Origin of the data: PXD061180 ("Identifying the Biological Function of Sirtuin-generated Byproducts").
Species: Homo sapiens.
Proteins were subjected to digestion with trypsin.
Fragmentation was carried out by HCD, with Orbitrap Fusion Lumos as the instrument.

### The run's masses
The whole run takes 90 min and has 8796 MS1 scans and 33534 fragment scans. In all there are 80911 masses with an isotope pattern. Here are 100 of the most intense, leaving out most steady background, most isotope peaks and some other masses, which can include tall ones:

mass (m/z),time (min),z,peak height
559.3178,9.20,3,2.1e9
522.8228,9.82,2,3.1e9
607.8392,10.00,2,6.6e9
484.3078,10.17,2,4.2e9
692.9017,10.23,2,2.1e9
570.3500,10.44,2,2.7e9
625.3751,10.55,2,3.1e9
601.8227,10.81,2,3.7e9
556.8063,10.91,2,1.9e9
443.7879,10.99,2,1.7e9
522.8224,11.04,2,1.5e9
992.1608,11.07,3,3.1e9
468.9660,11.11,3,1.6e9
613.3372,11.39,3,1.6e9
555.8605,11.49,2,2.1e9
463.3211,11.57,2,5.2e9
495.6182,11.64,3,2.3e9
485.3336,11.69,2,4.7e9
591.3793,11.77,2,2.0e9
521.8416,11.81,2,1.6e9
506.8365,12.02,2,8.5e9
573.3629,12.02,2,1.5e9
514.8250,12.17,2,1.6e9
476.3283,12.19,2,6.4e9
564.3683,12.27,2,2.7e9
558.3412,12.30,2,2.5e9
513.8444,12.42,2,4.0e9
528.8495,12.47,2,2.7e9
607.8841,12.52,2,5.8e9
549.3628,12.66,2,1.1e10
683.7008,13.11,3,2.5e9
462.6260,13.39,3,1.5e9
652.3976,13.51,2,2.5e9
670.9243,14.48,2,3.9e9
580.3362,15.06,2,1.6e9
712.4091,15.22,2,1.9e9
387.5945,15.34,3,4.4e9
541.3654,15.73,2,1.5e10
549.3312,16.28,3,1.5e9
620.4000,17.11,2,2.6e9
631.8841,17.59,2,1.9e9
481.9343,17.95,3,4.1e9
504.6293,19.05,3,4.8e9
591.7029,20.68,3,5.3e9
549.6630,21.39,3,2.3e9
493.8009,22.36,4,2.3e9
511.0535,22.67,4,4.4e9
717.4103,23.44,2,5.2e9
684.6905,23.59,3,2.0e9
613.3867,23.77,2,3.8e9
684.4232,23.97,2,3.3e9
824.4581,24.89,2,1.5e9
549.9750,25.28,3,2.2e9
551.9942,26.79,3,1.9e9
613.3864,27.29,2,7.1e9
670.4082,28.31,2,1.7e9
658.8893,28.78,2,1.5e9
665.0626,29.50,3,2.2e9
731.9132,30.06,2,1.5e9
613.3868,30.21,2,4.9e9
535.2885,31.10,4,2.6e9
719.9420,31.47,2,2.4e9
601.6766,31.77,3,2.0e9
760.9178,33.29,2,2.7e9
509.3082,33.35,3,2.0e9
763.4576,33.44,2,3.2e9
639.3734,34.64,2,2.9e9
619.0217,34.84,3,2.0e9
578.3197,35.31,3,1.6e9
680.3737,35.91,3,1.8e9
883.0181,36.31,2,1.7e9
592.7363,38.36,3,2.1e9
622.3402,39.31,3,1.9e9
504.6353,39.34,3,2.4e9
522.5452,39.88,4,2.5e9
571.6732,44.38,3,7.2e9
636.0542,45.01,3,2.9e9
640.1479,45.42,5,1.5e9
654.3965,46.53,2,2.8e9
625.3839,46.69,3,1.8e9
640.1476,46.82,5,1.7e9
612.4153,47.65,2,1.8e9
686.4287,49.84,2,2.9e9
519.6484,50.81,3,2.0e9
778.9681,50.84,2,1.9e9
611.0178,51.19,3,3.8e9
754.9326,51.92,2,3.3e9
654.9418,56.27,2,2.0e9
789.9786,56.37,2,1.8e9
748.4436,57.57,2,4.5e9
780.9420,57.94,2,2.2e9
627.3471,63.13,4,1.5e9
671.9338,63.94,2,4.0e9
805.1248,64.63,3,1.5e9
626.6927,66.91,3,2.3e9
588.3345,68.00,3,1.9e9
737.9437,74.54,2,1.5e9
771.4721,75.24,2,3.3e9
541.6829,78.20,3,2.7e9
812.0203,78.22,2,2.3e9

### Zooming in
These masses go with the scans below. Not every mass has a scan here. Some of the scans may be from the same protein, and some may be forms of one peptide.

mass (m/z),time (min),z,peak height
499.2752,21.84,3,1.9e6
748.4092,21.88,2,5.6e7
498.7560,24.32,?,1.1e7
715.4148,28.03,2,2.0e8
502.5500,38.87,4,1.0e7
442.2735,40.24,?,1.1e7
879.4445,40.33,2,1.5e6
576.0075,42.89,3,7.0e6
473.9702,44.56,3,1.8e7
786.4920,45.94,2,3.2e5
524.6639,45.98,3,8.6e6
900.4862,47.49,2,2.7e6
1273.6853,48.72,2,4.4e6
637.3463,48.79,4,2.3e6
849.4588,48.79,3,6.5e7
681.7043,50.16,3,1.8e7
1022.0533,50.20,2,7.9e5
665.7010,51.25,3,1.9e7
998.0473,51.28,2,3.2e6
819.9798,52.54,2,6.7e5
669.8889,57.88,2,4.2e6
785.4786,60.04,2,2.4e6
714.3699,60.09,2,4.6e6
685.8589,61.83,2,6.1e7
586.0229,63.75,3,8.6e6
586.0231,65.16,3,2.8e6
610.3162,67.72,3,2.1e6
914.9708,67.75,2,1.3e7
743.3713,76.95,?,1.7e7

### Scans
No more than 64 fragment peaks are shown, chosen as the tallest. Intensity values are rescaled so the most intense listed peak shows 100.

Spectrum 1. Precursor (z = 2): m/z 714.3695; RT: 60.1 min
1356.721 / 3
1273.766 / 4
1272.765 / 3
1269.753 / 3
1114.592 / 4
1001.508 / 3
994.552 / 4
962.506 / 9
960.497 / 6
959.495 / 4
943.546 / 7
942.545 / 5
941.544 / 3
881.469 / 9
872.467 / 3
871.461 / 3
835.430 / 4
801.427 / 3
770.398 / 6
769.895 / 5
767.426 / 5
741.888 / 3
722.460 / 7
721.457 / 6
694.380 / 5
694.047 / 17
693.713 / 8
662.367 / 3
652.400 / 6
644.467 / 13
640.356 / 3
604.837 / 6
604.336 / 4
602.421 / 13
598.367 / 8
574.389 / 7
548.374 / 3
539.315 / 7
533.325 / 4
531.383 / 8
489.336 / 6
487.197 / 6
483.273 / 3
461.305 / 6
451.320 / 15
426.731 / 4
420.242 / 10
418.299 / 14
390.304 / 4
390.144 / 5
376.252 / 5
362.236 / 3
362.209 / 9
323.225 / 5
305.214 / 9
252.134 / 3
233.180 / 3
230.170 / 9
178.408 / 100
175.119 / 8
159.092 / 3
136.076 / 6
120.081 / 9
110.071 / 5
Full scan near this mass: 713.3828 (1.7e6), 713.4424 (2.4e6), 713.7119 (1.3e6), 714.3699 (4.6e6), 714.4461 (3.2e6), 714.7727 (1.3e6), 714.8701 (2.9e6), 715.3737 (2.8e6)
Matches: {"[+304.2071]-GVLFYGPPGC[+57.0215]G": "80%"}
Source protein: Transitional endoplasmic reticulum ATPase (VCP, P55072), if the peptide is right
Fragment ions: y4 at 390.144, y5 at 487.197, b1 at 362.236, b2 at 461.305, b3 at 574.389, b4 at 721.457, b6 at 941.544, Imm-F at 120.081, Imm-Y at 136.076, whole tag at 305.214

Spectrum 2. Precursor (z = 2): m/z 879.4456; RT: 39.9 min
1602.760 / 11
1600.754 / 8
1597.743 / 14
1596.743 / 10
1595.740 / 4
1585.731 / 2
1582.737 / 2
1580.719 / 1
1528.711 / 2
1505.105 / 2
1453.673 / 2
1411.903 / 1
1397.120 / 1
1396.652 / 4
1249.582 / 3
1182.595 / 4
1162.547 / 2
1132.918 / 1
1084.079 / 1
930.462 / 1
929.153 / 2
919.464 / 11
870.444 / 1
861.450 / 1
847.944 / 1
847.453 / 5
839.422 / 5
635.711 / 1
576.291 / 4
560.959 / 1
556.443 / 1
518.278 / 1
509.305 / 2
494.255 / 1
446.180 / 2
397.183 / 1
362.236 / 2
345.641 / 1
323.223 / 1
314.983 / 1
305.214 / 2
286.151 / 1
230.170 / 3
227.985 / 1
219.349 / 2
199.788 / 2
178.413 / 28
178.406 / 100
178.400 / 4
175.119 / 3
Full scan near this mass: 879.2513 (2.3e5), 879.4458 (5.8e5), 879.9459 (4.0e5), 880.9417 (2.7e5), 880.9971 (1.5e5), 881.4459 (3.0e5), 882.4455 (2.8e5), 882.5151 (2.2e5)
Matches: {"[+304.2071]-GFSGADLTEIC[+57.0215]QR": "99%"}
Source protein: Transitional endoplasmic reticulum ATPase (VCP, P55072)
Fragment ions: y1 at 175.119, y4 at 576.291, y7 at 919.464, y10 at 1162.547, y11 at 1249.582, y12 at 1396.652, b1 at 362.236, b2 at 509.305, b6 at 839.422, b9 at 1182.595, y2-NH3 at 286.151, y3-NH3 at 446.180, prec-H2O²⁺ at 870.444, whole tag at 305.214

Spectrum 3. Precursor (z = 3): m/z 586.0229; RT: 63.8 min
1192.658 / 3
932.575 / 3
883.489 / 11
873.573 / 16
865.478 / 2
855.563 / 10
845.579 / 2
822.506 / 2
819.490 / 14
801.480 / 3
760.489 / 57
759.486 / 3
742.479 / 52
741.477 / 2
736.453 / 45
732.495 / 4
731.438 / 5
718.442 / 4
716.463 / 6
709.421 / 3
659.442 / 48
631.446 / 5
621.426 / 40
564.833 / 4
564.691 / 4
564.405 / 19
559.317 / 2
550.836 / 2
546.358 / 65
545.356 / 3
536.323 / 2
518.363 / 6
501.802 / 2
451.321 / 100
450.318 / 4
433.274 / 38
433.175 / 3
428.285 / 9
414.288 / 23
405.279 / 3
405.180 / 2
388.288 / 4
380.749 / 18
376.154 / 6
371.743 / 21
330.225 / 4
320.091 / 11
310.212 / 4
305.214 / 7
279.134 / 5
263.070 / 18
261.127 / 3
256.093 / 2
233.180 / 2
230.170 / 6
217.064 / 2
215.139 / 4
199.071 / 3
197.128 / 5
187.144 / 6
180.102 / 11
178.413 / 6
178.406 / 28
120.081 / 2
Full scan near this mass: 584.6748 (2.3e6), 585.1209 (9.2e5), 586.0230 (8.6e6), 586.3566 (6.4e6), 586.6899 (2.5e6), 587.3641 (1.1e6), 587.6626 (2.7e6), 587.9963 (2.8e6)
Matches: {"[+304.2071]-QLLTLM[+15.9949]DGLK[+304.2071]": "99%"}
Source protein: Transitional endoplasmic reticulum ATPase (VCP, P55072)
Fragment ions: y1 at 451.321, y2 at 564.405, y3 at 621.426, y4 at 736.453, y5 at 883.489, b1 at 433.274, b2 at 546.358, b3 at 659.442, b4 at 760.489, b5 at 873.573, b8 at 1192.658, y4-H2O at 718.442, y5-CH4SO at 819.490, y5-H2O at 865.478, y6-CH4SO at 932.575, b4-H2O at 742.479, b5-H2O at 855.563, a1 at 405.279, a2 at 518.363, a3 at 631.446, a4 at 732.495, a5 at 845.579, prec-CH4SO³⁺ at 564.691, LT-CO internal at 187.144, LT-H2O internal at 197.128, LT internal at 215.139, LM[+15.9949] internal at 261.127, M[+15.9949]D internal at 263.070, M[+15.9949]DG internal at 320.091, LM[+15.9949]D internal at 376.154, LM[+15.9949]DG internal at 433.175, whole tag at 305.214

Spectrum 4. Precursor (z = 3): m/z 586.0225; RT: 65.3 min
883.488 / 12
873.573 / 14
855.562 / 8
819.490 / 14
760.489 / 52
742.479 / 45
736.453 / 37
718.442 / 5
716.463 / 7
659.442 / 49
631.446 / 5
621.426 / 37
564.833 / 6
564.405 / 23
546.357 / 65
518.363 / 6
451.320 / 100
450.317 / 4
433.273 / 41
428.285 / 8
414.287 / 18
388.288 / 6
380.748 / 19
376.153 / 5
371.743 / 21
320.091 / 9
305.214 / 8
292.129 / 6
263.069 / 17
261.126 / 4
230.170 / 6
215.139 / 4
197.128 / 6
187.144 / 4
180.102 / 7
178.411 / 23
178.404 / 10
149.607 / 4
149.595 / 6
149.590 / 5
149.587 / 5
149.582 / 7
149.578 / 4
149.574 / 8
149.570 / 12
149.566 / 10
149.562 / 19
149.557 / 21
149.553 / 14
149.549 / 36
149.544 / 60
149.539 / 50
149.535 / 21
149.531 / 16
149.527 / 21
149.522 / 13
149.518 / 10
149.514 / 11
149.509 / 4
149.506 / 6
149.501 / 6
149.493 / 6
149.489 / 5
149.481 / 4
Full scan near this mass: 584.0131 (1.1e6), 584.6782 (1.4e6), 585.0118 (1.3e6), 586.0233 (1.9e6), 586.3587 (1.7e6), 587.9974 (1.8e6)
The same precursor as scan 3, but 2 min later. The peaks in common include that scan's b3, b4, b5, y1, y2, y3, y4 and y5.
Matches: {"[+304.2071]-QLLTLM[+15.9949]DGLK[+304.2071]": "99%"}
Source protein: Transitional endoplasmic reticulum ATPase (VCP, P55072)
Fragment ions: y1 at 451.320, y2 at 564.405, y3 at 621.426, y4 at 736.453, y5 at 883.488, b1 at 433.273, b2 at 546.357, b3 at 659.442, b4 at 760.489, b5 at 873.573, y4-H2O at 718.442, y5-CH4SO at 819.490, b4-H2O at 742.479, b5-H2O at 855.562, a2 at 518.363, a3 at 631.446, LT-CO internal at 187.144, LT-H2O internal at 197.128, LT internal at 215.139, LM[+15.9949] internal at 261.126, M[+15.9949]D internal at 263.069, M[+15.9949]DG internal at 320.091, LM[+15.9949]D internal at 376.153, whole tag at 305.214

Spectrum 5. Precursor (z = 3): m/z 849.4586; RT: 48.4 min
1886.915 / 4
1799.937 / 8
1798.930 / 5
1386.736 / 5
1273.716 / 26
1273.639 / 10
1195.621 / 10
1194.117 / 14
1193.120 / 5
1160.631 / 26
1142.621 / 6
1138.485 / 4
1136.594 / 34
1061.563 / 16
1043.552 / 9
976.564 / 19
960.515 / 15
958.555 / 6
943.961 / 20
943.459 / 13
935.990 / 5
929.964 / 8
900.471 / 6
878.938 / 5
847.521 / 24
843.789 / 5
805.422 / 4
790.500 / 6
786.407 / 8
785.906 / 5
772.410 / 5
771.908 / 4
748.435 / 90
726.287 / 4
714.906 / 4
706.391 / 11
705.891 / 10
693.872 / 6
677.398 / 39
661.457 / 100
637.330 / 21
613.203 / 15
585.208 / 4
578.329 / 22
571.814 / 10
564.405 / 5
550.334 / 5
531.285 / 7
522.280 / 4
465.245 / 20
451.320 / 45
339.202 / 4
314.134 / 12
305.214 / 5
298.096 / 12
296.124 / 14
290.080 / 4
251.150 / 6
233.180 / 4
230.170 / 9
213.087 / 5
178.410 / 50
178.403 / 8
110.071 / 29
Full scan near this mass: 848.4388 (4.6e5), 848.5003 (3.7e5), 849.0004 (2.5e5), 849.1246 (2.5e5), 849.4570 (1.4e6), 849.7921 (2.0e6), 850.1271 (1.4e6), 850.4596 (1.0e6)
Matches: {"[+304.2071]-C[+57.0215]IVAPDTVIHC[+57.0215]EGEPIK[+304.2071]": "99%"}
Source protein: Transitional endoplasmic reticulum ATPase (VCP, P55072)
Fragment ions: y1 at 451.320, y2 at 564.405, y3 at 661.457, y4 at 790.500, y5 at 847.521, y6 at 976.564, y7 at 1136.594, y8²⁺ at 637.330, y9 at 1386.736, y9²⁺ at 693.872, y13 at 1798.930, b1 at 465.245, b2 at 578.329, b3 at 677.398, b4 at 748.435, b6 at 960.515, b7 at 1061.563, b8 at 1160.631, b9 at 1273.716, b10²⁺ at 705.891, b11²⁺ at 785.906, b13²⁺ at 878.938, b14²⁺ at 943.459, y6-H2O at 958.555, b7-H2O at 1043.552, b8-H2O at 1142.621, a2 at 550.334, prec-NH3³⁺ at 843.789, PD internal at 213.087, IH internal at 251.150, C[+57.0215]E internal at 290.080, PDT-H2O internal at 296.124, HC[+57.0215] internal at 298.096, PDT internal at 314.134, Imm-H at 110.071, whole tag at 305.214, b10²⁺ isotope at 706.391, b11²⁺ isotope at 786.407, b14²⁺ isotope at 943.961, y13 isotope at 1799.937

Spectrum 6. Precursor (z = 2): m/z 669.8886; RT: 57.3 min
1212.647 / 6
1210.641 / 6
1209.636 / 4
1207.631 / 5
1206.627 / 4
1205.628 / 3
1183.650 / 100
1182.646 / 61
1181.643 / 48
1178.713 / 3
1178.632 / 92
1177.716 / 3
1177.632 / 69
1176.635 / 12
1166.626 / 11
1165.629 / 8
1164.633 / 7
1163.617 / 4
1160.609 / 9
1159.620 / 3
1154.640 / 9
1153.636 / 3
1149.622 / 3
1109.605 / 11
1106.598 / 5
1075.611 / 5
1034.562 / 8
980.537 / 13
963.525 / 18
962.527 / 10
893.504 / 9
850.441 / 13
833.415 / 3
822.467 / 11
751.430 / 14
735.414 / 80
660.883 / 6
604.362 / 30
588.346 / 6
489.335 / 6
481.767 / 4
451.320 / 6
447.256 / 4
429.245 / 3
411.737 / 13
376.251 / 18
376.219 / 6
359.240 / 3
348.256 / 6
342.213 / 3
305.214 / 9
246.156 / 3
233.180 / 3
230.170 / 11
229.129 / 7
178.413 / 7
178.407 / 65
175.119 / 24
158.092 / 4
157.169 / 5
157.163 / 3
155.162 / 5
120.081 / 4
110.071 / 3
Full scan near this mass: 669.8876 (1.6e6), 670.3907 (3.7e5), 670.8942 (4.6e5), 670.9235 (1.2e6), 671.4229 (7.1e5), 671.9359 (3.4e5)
Matches: {"[+304.2071]-AIDFAASLAR": "99%"}
Source protein: AN1-type zinc finger protein 1 (ZFAND1, Q8TCF1)
Fragment ions: y1 at 175.119, y2 at 246.156, y3 at 359.240, y6 at 588.346, y7 at 735.414, y8 at 850.441, y9 at 963.525, b1 at 376.251, b2 at 489.335, b3 at 604.362, b4 at 751.430, b5 at 822.467, b6 at 893.504, b7 at 980.537, y1-NH3 at 158.092, y2-NH3 at 229.129, y3-NH3 at 342.213, y4-NH3 at 429.245, y8-NH3 at 833.415, b7-H2O at 962.527, b8-H2O at 1075.611, a1 at 348.256, prec-H2O²⁺ at 660.883, Imm-F at 120.081, whole tag at 305.214

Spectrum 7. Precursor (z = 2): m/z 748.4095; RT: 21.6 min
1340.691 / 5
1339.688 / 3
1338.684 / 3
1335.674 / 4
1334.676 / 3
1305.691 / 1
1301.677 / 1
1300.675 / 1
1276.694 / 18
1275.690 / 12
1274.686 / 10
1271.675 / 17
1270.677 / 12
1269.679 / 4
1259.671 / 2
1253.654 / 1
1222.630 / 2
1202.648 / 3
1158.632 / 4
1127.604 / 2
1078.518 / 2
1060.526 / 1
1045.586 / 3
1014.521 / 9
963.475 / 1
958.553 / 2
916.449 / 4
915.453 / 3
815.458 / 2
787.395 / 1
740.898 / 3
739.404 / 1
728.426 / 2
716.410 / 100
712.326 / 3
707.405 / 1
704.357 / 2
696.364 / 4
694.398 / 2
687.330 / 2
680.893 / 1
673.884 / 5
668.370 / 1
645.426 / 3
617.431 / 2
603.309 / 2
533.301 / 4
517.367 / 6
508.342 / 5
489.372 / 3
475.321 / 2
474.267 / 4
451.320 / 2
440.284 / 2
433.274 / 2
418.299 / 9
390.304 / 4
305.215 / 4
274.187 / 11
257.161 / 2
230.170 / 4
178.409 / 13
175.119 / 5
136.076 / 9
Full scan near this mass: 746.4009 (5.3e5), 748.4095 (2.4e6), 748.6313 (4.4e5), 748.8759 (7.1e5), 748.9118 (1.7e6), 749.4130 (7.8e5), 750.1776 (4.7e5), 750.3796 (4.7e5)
Matches: {"[+304.2071]-IVQM[+15.9949]TEAEVR": "99%"}
Source protein: Serine/threonine-protein phosphatase PP1-beta catalytic subunit (PPP1CB, P62140)
Fragment ions: y1 at 175.119, y2 at 274.187, y4 at 474.267, y5 at 603.309, y6 at 704.357, y9 at 1078.518, b1 at 418.299, b2 at 517.367, b3 at 645.426, b8 at 1222.630, y2-NH3 at 257.161, y6-NH3 at 687.330, y7-CH4SO at 787.395, y8-CH4SO at 915.453, y9-CH4SO at 1014.521, b6-CH4SO at 958.553, b8-CH4SO at 1158.632, a1 at 390.304, a2 at 489.372, a3 at 617.431, prec-CH4SO²⁺ at 716.410, prec-H2O²⁺ at 739.404, whole tag at 305.215

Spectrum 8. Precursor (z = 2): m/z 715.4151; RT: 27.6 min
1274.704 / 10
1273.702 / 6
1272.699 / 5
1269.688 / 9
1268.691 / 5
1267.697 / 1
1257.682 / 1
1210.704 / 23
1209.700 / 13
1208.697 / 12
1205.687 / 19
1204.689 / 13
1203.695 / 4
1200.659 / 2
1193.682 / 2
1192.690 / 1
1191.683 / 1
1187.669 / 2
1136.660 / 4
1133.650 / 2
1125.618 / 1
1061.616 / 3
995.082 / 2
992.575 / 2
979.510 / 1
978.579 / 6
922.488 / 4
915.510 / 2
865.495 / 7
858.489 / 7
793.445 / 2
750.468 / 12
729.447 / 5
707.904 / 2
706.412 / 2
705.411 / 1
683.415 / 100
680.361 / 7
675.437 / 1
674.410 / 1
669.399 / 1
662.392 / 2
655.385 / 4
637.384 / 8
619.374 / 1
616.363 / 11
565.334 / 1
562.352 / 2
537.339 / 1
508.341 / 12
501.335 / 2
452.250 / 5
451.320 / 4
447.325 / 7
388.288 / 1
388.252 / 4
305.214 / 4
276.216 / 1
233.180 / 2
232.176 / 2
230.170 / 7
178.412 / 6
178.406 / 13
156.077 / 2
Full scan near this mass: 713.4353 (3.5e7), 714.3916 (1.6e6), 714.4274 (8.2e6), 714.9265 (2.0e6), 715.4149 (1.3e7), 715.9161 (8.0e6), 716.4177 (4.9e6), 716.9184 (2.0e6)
Matches: {"[+304.2071]-M[+15.9949]IDIEGK[+304.2071]": "99%"}
Source protein: Gem-associated protein 5 (GEMIN5, Q8TEQ6)
Fragment ions: y1 at 451.320, y2 at 508.341, y3 at 637.384, y4 at 750.468, y5 at 865.495, y6 at 978.579, b1 at 452.250, b2 at 565.334, b3 at 680.361, b4 at 793.445, b5 at 922.488, b6 at 979.510, y3-H2O at 619.374, b2-CH4SO at 501.335, b3-CH4SO at 616.363, b4-CH4SO at 729.447, b5-CH4SO at 858.489, b6-CH4SO at 915.510, a2 at 537.339, prec-CH4SO²⁺ at 683.415, prec-H2O²⁺ at 706.412, whole tag at 305.214

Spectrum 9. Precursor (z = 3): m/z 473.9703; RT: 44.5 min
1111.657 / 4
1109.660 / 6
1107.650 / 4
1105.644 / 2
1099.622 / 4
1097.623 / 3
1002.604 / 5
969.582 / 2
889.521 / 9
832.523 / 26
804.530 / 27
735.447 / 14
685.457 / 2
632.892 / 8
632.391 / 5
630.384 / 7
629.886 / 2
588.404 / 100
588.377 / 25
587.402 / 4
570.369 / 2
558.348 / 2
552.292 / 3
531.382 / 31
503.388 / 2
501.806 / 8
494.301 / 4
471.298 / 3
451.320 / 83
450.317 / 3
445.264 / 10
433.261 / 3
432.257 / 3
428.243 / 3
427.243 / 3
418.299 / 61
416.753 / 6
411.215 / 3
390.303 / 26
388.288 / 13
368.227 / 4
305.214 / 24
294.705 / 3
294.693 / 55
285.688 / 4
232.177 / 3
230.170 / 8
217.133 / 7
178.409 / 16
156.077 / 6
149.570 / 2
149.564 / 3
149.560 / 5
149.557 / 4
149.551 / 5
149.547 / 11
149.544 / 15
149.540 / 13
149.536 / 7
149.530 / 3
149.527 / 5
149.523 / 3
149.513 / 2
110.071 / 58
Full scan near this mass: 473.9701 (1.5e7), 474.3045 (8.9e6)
Matches: {"[+304.2071]-ILGPFHK[+304.2071]": "99%"}
Source protein: Structural maintenance of chromosomes protein 4 (SMC4, Q9NTJ3)
Fragment ions: y1 at 451.320, y2 at 588.377, y2²⁺ at 294.693, y3 at 735.447, y3²⁺ at 368.227, y4²⁺ at 416.753, y5 at 889.521, y5²⁺ at 445.264, y6 at 1002.604, y6²⁺ at 501.806, b1 at 418.299, b2 at 531.382, b3 at 588.404, b4 at 685.457, b5 at 832.523, b6 at 969.582, y2-H2O at 570.369, a1 at 390.303, a2 at 503.388, a5 at 804.530, Imm-H at 110.071, whole tag at 305.214

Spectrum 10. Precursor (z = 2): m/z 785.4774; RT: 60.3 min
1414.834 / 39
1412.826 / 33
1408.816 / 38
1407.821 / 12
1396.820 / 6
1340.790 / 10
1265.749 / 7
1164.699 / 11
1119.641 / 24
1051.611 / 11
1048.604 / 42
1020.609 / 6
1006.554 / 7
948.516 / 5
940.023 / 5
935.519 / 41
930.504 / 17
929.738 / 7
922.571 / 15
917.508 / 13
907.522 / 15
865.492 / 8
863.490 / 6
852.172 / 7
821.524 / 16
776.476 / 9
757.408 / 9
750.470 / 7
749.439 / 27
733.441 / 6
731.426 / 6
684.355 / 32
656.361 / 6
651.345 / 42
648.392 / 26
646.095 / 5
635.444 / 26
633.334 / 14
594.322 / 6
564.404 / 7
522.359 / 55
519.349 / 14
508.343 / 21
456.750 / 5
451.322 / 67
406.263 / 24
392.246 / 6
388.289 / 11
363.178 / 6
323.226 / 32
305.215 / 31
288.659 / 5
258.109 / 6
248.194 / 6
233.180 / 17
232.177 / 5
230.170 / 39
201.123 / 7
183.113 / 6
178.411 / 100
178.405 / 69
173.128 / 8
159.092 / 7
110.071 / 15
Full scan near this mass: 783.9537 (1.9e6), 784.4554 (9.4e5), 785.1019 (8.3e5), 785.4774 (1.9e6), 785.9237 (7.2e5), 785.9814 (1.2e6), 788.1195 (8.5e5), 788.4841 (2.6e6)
Matches: {"[+304.2071]-TLETWIAK[+304.2071]": "99%"}
Source protein: AN1-type zinc finger protein 1 (ZFAND1, Q8TCF1)
Fragment ions: y1 at 451.322, y2 at 522.359, y3 at 635.444, y4 at 821.524, y5 at 922.571, y6 at 1051.611, y7 at 1164.699, b1 at 406.263, b2 at 519.349, b3 at 648.392, b4 at 749.439, b5 at 935.519, b6 at 1048.604, b7 at 1119.641, b4-H2O at 731.426, b5-H2O at 917.508, a5 at 907.522, a6 at 1020.609, prec-H2O²⁺ at 776.476, Imm-W at 159.092, whole tag at 305.215

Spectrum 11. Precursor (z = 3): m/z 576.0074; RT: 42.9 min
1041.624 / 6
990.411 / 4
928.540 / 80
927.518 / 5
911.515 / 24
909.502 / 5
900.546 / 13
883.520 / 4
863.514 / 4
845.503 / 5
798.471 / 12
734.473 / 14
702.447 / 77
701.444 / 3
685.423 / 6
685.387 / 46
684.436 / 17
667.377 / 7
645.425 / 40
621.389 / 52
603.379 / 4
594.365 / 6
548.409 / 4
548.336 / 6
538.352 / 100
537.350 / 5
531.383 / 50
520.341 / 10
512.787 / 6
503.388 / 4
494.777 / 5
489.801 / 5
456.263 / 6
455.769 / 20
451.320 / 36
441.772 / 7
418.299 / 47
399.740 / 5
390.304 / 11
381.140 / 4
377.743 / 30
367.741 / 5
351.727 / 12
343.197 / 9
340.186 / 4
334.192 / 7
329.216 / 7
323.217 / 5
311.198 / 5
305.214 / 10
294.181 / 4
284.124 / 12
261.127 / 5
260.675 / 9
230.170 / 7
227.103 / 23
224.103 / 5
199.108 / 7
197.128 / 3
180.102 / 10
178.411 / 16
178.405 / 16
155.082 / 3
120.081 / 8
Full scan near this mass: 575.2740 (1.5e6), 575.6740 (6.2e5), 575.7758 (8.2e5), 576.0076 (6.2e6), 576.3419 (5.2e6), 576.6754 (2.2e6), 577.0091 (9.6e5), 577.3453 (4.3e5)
Matches: {"[+304.2071]-LINGPEIM[+15.9949]SK[+304.2071]": "99%"}
Source protein: Transitional endoplasmic reticulum ATPase (VCP, P55072)
Fragment ions: y1 at 451.320, y2 at 538.352, y3 at 685.387, y3²⁺ at 343.197, y4 at 798.471, y4²⁺ at 399.740, y5 at 927.518, y6²⁺ at 512.787, b1 at 418.299, b2 at 531.383, b3 at 645.425, b4 at 702.447, b6 at 928.540, b7 at 1041.624, y2-H2O at 520.341, y2-H2O²⁺ at 260.675, y3-CH4SO at 621.389, y3-H2O at 667.377, y3-CH4SO²⁺ at 311.198, y3-H2O²⁺ at 334.192, y4-CH4SO at 734.473, y4-CH4SO²⁺ at 367.741, y5-CH4SO at 863.514, y5-H2O at 909.502, b4-H2O at 684.436, b4-NH3 at 685.423, b6-NH3 at 911.515, a1 at 390.304, a2 at 503.388, a6 at 900.546, GP internal at 155.082, PE-CO internal at 199.108, PE internal at 227.103, IM[+15.9949] internal at 261.127, GPE internal at 284.124, PEI internal at 340.186, whole tag at 305.214

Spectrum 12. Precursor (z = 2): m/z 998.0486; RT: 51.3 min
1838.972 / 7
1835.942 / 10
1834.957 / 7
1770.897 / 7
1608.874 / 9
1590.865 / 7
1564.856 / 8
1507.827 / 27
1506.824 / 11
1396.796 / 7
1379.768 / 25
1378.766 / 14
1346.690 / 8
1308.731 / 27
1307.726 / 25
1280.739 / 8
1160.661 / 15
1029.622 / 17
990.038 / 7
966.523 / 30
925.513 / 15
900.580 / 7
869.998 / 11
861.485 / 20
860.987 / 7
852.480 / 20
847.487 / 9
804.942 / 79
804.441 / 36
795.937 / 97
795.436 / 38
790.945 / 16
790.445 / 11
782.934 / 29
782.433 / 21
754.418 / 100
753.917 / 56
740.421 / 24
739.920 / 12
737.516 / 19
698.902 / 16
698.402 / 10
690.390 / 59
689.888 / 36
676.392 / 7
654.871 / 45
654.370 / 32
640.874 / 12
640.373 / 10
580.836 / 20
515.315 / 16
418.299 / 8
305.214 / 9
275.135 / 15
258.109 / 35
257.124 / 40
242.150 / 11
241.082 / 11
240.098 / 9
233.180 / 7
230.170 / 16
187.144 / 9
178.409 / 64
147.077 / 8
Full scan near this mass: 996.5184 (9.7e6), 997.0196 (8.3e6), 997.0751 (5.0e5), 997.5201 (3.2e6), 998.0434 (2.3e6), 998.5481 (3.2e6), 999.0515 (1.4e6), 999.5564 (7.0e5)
Matches: {"[+304.2071]-K[+304.2071]YEMFAQTLQQ": "99%"}
Source protein: Transitional endoplasmic reticulum ATPase (VCP, P55072)
Fragment ions: y1 at 147.077, y2 at 275.135, b1 at 737.516, b2 at 900.580, b3 at 1029.622, b4 at 1160.661, b5 at 1307.726, b5²⁺ at 654.370, b6 at 1378.766, b6²⁺ at 689.888, b7 at 1506.824, b7²⁺ at 753.917, b8²⁺ at 804.441, b9²⁺ at 860.987, y2-H2O at 257.124, y2-NH3 at 258.109, b8-H2O²⁺ at 795.436, whole tag at 305.214, b5²⁺ isotope at 654.871, b6²⁺ isotope at 690.390, b7²⁺ isotope at 754.418, b5 isotope at 1308.731

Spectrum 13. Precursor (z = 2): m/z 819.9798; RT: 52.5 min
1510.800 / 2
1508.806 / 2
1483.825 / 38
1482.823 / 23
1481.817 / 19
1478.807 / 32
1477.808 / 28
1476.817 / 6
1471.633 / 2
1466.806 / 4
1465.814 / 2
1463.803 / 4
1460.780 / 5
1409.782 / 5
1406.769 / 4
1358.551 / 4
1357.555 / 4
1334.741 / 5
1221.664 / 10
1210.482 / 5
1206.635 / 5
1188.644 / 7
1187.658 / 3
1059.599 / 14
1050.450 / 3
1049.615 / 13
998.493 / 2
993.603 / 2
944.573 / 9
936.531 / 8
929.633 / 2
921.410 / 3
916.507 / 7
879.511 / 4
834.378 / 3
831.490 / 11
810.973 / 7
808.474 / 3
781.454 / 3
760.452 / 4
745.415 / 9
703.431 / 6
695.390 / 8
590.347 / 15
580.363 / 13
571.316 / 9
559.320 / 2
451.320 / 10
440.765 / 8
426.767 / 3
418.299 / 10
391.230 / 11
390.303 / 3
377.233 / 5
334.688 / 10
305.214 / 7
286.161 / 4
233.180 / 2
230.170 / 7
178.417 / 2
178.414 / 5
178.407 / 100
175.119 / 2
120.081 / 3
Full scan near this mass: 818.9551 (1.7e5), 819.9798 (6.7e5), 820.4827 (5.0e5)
Matches: {"[+304.2071]-LGDLGAIDEK[+304.2071]": "99%"}
Source protein: Structural maintenance of chromosomes protein 4 (SMC4, Q9NTJ3)
Fragment ions: y1 at 451.320, y2 at 580.363, y3 at 695.390, y4 at 808.474, y5 at 879.511, y6 at 936.531, y7 at 1049.615, y9 at 1221.664, b1 at 418.299, b3 at 590.347, b4 at 703.431, b5 at 760.452, b6 at 831.490, b7 at 944.573, b8 at 1059.599, b9 at 1188.644, a1 at 390.303, prec-H2O²⁺ at 810.973, whole tag at 305.214

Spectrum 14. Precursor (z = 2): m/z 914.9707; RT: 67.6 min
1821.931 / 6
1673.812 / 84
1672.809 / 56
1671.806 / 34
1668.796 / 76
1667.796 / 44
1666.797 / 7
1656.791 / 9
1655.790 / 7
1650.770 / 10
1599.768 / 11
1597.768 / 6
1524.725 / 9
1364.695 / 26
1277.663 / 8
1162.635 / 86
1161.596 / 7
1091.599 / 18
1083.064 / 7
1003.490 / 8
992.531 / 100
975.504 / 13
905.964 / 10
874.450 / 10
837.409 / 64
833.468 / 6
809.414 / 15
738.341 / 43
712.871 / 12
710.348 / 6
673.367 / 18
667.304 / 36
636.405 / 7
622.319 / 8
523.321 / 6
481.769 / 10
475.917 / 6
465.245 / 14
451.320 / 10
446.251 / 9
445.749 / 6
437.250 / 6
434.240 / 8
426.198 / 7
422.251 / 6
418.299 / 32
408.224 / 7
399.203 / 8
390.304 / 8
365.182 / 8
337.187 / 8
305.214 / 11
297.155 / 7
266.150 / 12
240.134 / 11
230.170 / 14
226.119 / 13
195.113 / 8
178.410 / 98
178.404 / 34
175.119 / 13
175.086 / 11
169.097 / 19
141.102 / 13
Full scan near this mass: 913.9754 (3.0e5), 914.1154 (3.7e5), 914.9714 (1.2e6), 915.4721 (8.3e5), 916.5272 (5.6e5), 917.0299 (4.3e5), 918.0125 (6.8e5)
Matches: {"[+304.2071]-C[+57.0215]SDAVPGGLFGFAAR": "99%"}
Source protein: Gem-associated protein 5 (GEMIN5, Q8TEQ6)
Fragment ions: y1 at 175.119, y10 at 992.531, y11 at 1091.599, y12 at 1162.635, y13 at 1277.663, y14 at 1364.695, b1 at 465.245, b3 at 667.304, b4 at 738.341, b5 at 837.409, b9 at 1161.596, y4-H2O at 446.251, y10-NH3 at 975.504, a1 at 437.250, a4 at 710.348, a5 at 809.414, prec-H2O²⁺ at 905.964, whole tag at 305.214

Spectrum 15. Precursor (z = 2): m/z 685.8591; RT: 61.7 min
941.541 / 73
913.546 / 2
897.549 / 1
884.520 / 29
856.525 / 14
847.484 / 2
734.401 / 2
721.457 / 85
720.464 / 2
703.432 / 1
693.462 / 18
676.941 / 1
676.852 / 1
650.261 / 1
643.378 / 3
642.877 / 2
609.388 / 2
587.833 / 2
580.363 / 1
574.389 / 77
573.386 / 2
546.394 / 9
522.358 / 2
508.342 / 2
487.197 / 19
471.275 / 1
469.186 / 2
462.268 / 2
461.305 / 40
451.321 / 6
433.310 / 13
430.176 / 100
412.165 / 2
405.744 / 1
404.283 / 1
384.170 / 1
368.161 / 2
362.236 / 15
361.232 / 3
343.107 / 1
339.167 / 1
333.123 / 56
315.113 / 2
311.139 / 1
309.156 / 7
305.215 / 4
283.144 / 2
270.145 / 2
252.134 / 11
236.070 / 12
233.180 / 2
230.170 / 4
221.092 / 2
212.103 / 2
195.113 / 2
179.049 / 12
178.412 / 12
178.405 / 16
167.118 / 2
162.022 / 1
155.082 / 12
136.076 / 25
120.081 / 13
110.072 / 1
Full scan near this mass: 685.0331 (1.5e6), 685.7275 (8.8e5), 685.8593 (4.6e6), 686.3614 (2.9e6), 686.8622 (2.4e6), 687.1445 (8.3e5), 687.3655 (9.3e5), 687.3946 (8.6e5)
Matches: {"[+304.2071]-GVLFYGPPGC[+57.0215]": "99%"}
Source protein: Transitional endoplasmic reticulum ATPase (VCP, P55072)
Fragment ions: y1 at 179.049, y2 at 236.070, y3 at 333.123, y4 at 430.176, y5 at 487.197, y6 at 650.261, b1 at 362.236, b2 at 461.305, b3 at 574.389, b4 at 721.457, b5 at 884.520, b6 at 941.541, y3-H2O at 315.113, y4-H2O at 412.165, a2 at 433.310, a3 at 546.394, a4 at 693.462, a5 at 856.525, a6 at 913.546, prec-H2O²⁺ at 676.852, GP internal at 155.082, PP-CO internal at 167.118, PP internal at 195.113, YG internal at 221.092, GPP internal at 252.134, FY-CO internal at 283.144, GPPG internal at 309.156, FY internal at 311.139, FYG internal at 368.161, Imm-F at 120.081, Imm-Y at 136.076, whole tag at 305.215

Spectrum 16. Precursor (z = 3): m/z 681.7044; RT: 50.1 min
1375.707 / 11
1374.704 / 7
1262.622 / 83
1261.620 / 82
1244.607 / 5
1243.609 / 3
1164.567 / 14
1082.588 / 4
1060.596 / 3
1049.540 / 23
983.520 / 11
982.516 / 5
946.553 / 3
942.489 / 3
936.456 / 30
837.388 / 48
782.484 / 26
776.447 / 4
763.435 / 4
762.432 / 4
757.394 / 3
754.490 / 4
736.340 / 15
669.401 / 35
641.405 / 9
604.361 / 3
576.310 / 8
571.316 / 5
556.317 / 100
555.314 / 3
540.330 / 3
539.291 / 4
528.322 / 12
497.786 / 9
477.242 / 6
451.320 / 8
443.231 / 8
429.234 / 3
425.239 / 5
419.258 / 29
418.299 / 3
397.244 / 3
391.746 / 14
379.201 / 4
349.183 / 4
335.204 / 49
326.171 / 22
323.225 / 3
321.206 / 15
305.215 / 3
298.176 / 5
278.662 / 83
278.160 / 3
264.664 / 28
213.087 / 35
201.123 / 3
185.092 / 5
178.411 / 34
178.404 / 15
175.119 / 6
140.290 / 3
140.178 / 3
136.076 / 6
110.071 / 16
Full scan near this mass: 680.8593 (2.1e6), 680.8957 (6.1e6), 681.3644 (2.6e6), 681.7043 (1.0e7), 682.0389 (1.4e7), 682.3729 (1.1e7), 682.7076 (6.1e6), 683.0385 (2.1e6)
Matches: {"[+304.2071]-NHLLPDIVTC[+57.0215]VQSSR": "99%"}
Source protein: Cancer-related nucleoside-triphosphatase (NTPCR, Q9BSD7)
Fragment ions: y1 at 175.119, y3 at 349.183, y4 at 477.242, y5 at 576.310, y6 at 736.340, y7 at 837.388, y8 at 936.456, y9 at 1049.540, y10 at 1164.567, y11 at 1261.620, y12 at 1374.704, b1 at 419.258, b2 at 556.317, b2²⁺ at 278.662, b3 at 669.401, b3²⁺ at 335.204, b4 at 782.484, b4²⁺ at 391.746, b6²⁺ at 497.786, y11-H2O at 1243.609, b2-NH3 at 539.291, a2 at 528.322, a3 at 641.405, a4 at 754.490, PD-CO internal at 185.092, VT internal at 201.123, PD internal at 213.087, LPD internal at 326.171, PDIV internal at 425.239, DIVT internal at 429.234, Imm-H at 110.071, whole tag at 305.215, y11 isotope at 1262.622, y12 isotope at 1375.707

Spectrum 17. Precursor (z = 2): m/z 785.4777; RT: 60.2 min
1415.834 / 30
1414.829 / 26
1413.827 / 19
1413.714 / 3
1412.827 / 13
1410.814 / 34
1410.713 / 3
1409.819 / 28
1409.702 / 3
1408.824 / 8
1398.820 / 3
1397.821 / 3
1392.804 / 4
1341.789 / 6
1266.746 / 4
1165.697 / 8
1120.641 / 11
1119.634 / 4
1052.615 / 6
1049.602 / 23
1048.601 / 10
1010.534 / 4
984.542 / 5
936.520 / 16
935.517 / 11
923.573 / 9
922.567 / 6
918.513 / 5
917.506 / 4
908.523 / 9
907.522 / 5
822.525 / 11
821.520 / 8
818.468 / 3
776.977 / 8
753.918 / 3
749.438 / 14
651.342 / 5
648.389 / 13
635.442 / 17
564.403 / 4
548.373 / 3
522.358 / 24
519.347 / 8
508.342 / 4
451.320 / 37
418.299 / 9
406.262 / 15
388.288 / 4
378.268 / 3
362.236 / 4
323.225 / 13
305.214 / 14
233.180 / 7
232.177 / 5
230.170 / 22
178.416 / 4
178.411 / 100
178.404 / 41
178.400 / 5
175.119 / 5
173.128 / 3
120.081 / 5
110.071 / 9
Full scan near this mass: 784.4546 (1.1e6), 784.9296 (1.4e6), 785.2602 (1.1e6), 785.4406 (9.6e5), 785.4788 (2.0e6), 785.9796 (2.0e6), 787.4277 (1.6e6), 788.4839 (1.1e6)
Same precursor as scan 10 and at about the same time. The peaks in common include that scan's b5, b6, b7, y1, y2, y3, y4 and y5.
Matches: {"[+304.2071]-TLETWIAK[+304.2071]": "99%"}
Source protein: AN1-type zinc finger protein 1 (ZFAND1, Q8TCF1)
Fragment ions: y1 at 451.320, y2 at 522.358, y3 at 635.442, y4 at 821.520, y5 at 922.567, b1 at 406.262, b2 at 519.347, b3 at 648.389, b4 at 749.438, b5 at 935.517, b6 at 1048.601, b7 at 1119.634, b5-H2O at 917.506, a1 at 378.268, a5 at 907.522, whole tag at 305.214

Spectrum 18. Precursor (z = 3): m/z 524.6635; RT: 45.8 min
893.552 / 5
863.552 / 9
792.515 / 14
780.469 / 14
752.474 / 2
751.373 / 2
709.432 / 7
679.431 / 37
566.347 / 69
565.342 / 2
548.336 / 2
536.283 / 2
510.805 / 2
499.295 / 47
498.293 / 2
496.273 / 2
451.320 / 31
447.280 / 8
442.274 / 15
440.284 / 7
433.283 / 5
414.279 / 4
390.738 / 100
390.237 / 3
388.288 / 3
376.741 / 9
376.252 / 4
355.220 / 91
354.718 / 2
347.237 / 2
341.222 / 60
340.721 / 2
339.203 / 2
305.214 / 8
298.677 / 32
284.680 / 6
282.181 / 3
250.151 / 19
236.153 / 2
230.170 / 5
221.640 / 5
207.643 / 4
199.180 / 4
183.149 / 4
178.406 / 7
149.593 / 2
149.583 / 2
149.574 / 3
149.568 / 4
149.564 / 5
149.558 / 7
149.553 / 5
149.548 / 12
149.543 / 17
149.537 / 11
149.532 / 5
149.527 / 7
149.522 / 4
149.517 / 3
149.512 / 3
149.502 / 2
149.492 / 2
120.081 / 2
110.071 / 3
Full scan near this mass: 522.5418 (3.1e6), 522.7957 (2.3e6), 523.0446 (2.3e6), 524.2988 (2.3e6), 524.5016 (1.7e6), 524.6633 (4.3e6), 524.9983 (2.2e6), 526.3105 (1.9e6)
Matches: {"[+304.2071]-HGPLALIDK[+304.2071]": "99%"}
Source protein: Glutamine--fructose-6-phosphate aminotransferase [isomerizing] 2 (GFPT2, O94808)
Fragment ions: y1 at 451.320, y2 at 566.347, y3 at 679.431, y4 at 792.515, y5 at 863.552, b1 at 442.274, b1²⁺ at 221.640, b2 at 499.295, b2²⁺ at 250.151, b3²⁺ at 298.677, b4 at 709.432, b4²⁺ at 355.220, b5 at 780.469, b5²⁺ at 390.738, b6 at 893.552, b6²⁺ at 447.280, y2-H2O at 548.336, a1 at 414.279, a5 at 752.474, PLA internal at 282.181, GPLA internal at 339.203, Imm-H at 110.071, whole tag at 305.214

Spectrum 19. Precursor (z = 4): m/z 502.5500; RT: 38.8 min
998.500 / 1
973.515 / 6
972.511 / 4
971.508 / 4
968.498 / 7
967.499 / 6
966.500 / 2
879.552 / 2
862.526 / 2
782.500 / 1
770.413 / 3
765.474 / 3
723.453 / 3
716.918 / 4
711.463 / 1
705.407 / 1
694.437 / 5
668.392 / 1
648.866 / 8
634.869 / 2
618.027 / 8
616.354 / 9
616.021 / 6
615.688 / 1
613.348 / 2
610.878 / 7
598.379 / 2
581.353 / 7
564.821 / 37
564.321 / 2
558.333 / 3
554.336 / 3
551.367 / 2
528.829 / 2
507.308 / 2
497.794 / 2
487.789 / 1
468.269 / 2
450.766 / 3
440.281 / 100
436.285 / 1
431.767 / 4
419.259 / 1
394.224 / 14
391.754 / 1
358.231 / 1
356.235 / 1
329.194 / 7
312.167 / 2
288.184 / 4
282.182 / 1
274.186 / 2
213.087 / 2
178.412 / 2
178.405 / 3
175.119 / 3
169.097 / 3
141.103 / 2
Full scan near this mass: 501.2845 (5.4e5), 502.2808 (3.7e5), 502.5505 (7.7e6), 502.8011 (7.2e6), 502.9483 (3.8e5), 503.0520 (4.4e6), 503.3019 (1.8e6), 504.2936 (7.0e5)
Matches: {"[+304.2071]-NRPDIIDPAILRPGR": "98%"}
Source protein: Transitional endoplasmic reticulum ATPase (VCP, P55072) (or a close relative)
Fragment ions: y1 at 175.119, y3 at 329.194, y5 at 598.379, y6 at 711.463, y6²⁺ at 356.235, y7 at 782.500, y7²⁺ at 391.754, y8 at 879.552, y8²⁺ at 440.281, y9²⁺ at 497.794, y10²⁺ at 554.336, y11²⁺ at 610.878, y12²⁺ at 668.392, y13²⁺ at 716.918, b1 at 419.259, b2²⁺ at 288.184, b4²⁺ at 394.224, b5²⁺ at 450.766, b6²⁺ at 507.308, b7²⁺ at 564.821, b8²⁺ at 613.348, b9²⁺ at 648.866, b10²⁺ at 705.407, y3-NH3 at 312.167, y4-NH3 at 468.269, y5-NH3 at 581.353, y6-NH3 at 694.437, y7-NH3 at 765.474, y8-NH3 at 862.526, y8-NH3²⁺ at 431.767, b2-NH3 at 558.333, b4-NH3 at 770.413, PA-CO internal at 141.103, PA internal at 169.097, PD internal at 213.087, PAI internal at 282.182, PAILR internal at 551.367

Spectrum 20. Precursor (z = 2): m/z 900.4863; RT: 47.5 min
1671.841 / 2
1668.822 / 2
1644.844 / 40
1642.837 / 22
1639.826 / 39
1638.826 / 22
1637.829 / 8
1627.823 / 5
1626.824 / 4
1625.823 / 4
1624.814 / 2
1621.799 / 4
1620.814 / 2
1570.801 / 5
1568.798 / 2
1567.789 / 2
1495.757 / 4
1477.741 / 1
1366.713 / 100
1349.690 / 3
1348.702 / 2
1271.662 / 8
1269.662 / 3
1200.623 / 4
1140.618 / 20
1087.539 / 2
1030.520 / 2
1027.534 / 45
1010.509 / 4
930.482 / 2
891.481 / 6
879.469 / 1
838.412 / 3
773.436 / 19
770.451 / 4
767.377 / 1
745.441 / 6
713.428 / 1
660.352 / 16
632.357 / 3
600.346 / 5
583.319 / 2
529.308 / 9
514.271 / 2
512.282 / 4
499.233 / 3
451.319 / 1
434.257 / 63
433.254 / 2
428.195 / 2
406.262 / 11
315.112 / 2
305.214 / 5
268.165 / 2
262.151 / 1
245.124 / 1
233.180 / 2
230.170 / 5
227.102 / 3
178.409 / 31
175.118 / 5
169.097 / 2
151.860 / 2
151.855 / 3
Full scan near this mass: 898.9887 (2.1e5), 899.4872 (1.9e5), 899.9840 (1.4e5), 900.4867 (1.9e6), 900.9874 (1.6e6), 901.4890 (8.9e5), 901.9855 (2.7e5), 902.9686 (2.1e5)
Matches: {"[+304.2071]-EPELPC[+57.0215]GLAPAVSR": "99%"}
Source protein: Gem-associated protein 5 (GEMIN5, Q8TEQ6)
Fragment ions: y1 at 175.118, y2 at 262.151, y5 at 529.308, y6 at 600.346, y7 at 713.428, y8 at 770.451, y9 at 930.482, y10 at 1027.534, y10²⁺ at 514.271, y11 at 1140.618, y12 at 1269.662, y13 at 1366.713, b1 at 434.257, b3 at 660.352, b4 at 773.436, b6 at 1030.520, b7 at 1087.539, b8 at 1200.623, b9 at 1271.662, y2-NH3 at 245.124, y5-NH3 at 512.282, y6-NH3 at 583.319, y10-NH3 at 1010.509, y13-H2O at 1348.702, y13-NH3 at 1349.690, a1 at 406.262, a3 at 632.357, a4 at 745.441, prec-H2O²⁺ at 891.481, AP internal at 169.097, PE internal at 227.102, PAV internal at 268.165, PC[+57.0215]G internal at 315.112, LPC[+57.0215]G internal at 428.195, PC[+57.0215]GLA internal at 499.233, whole tag at 305.214

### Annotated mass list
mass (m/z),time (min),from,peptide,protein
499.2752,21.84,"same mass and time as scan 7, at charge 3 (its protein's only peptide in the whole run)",[+304.2071]-IVQM[+15.9949]TEAEVR,PPP1CB (rests on one peptide)
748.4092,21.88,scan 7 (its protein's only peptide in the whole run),[+304.2071]-IVQM[+15.9949]TEAEVR,PPP1CB (rests on one peptide)
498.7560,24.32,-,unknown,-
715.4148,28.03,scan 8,[+304.2071]-M[+15.9949]IDIEGK[+304.2071],GEMIN5
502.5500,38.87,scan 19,[+304.2071]-NRPDIIDPAILRPGR,VCP (or a close relative)
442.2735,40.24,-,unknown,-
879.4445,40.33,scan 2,[+304.2071]-GFSGADLTEIC[+57.0215]QR,VCP
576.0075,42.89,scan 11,[+304.2071]-LINGPEIM[+15.9949]SK[+304.2071],VCP
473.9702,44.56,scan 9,[+304.2071]-ILGPFHK[+304.2071],SMC4
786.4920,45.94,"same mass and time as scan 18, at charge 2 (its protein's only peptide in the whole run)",[+304.2071]-HGPLALIDK[+304.2071],GFPT2 (rests on one peptide)
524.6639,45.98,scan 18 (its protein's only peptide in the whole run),[+304.2071]-HGPLALIDK[+304.2071],GFPT2 (rests on one peptide)
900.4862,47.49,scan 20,[+304.2071]-EPELPC[+57.0215]GLAPAVSR,GEMIN5
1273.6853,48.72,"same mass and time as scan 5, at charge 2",[+304.2071]-C[+57.0215]IVAPDTVIHC[+57.0215]EGEPIK[+304.2071],VCP
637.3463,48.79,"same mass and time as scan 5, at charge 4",[+304.2071]-C[+57.0215]IVAPDTVIHC[+57.0215]EGEPIK[+304.2071],VCP
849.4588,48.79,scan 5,[+304.2071]-C[+57.0215]IVAPDTVIHC[+57.0215]EGEPIK[+304.2071],VCP
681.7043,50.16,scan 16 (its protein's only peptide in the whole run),[+304.2071]-NHLLPDIVTC[+57.0215]VQSSR,NTPCR (rests on one peptide)
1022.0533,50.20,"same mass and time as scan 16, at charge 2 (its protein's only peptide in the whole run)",[+304.2071]-NHLLPDIVTC[+57.0215]VQSSR,NTPCR (rests on one peptide)
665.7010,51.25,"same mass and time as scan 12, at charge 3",[+304.2071]-K[+304.2071]YEMFAQTLQQ,VCP
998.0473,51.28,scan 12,[+304.2071]-K[+304.2071]YEMFAQTLQQ,VCP
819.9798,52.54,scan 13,[+304.2071]-LGDLGAIDEK[+304.2071],SMC4
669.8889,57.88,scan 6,[+304.2071]-AIDFAASLAR,ZFAND1
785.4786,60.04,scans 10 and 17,[+304.2071]-TLETWIAK[+304.2071],ZFAND1
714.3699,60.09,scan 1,[+304.2071]-GVLFYGPPGC[+57.0215]G (uncertain),"VCP, if the peptide is right"
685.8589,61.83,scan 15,[+304.2071]-GVLFYGPPGC[+57.0215],VCP
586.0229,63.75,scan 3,[+304.2071]-QLLTLM[+15.9949]DGLK[+304.2071],VCP
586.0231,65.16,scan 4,[+304.2071]-QLLTLM[+15.9949]DGLK[+304.2071],VCP
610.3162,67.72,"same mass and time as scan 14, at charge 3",[+304.2071]-C[+57.0215]SDAVPGGLFGFAAR,GEMIN5
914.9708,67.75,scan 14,[+304.2071]-C[+57.0215]SDAVPGGLFGFAAR,GEMIN5
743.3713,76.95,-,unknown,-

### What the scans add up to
- Scans 2, 3, 4, 5, 11, 12, 15 and 19: 7 peptides of Transitional endoplasmic reticulum ATPase (VCP, P55072). These scans cover residues 174-190, 268-277, 327-336, 513-522, 624-638, 681-693 and 754-764 of its 806 residues. 1 of the peptides could also come from a close relative. Scan 1 may belong here too.
- Scans 6, 10 and 17: 2 peptides of AN1-type zinc finger protein 1 (ZFAND1, Q8TCF1). These scans cover residues 192-201 and 230-237 of its 268 residues.
- Scans 8, 14 and 20: 3 peptides of Gem-associated protein 5 (GEMIN5, Q8TEQ6). These scans cover residues 19-33, 788-801 and 905-911 of its 1508 residues.
- Scans 9 and 13: 2 peptides of Structural maintenance of chromosomes protein 4 (SMC4, Q9NTJ3). These scans cover residues 100-106 and 619-628 of its 1288 residues.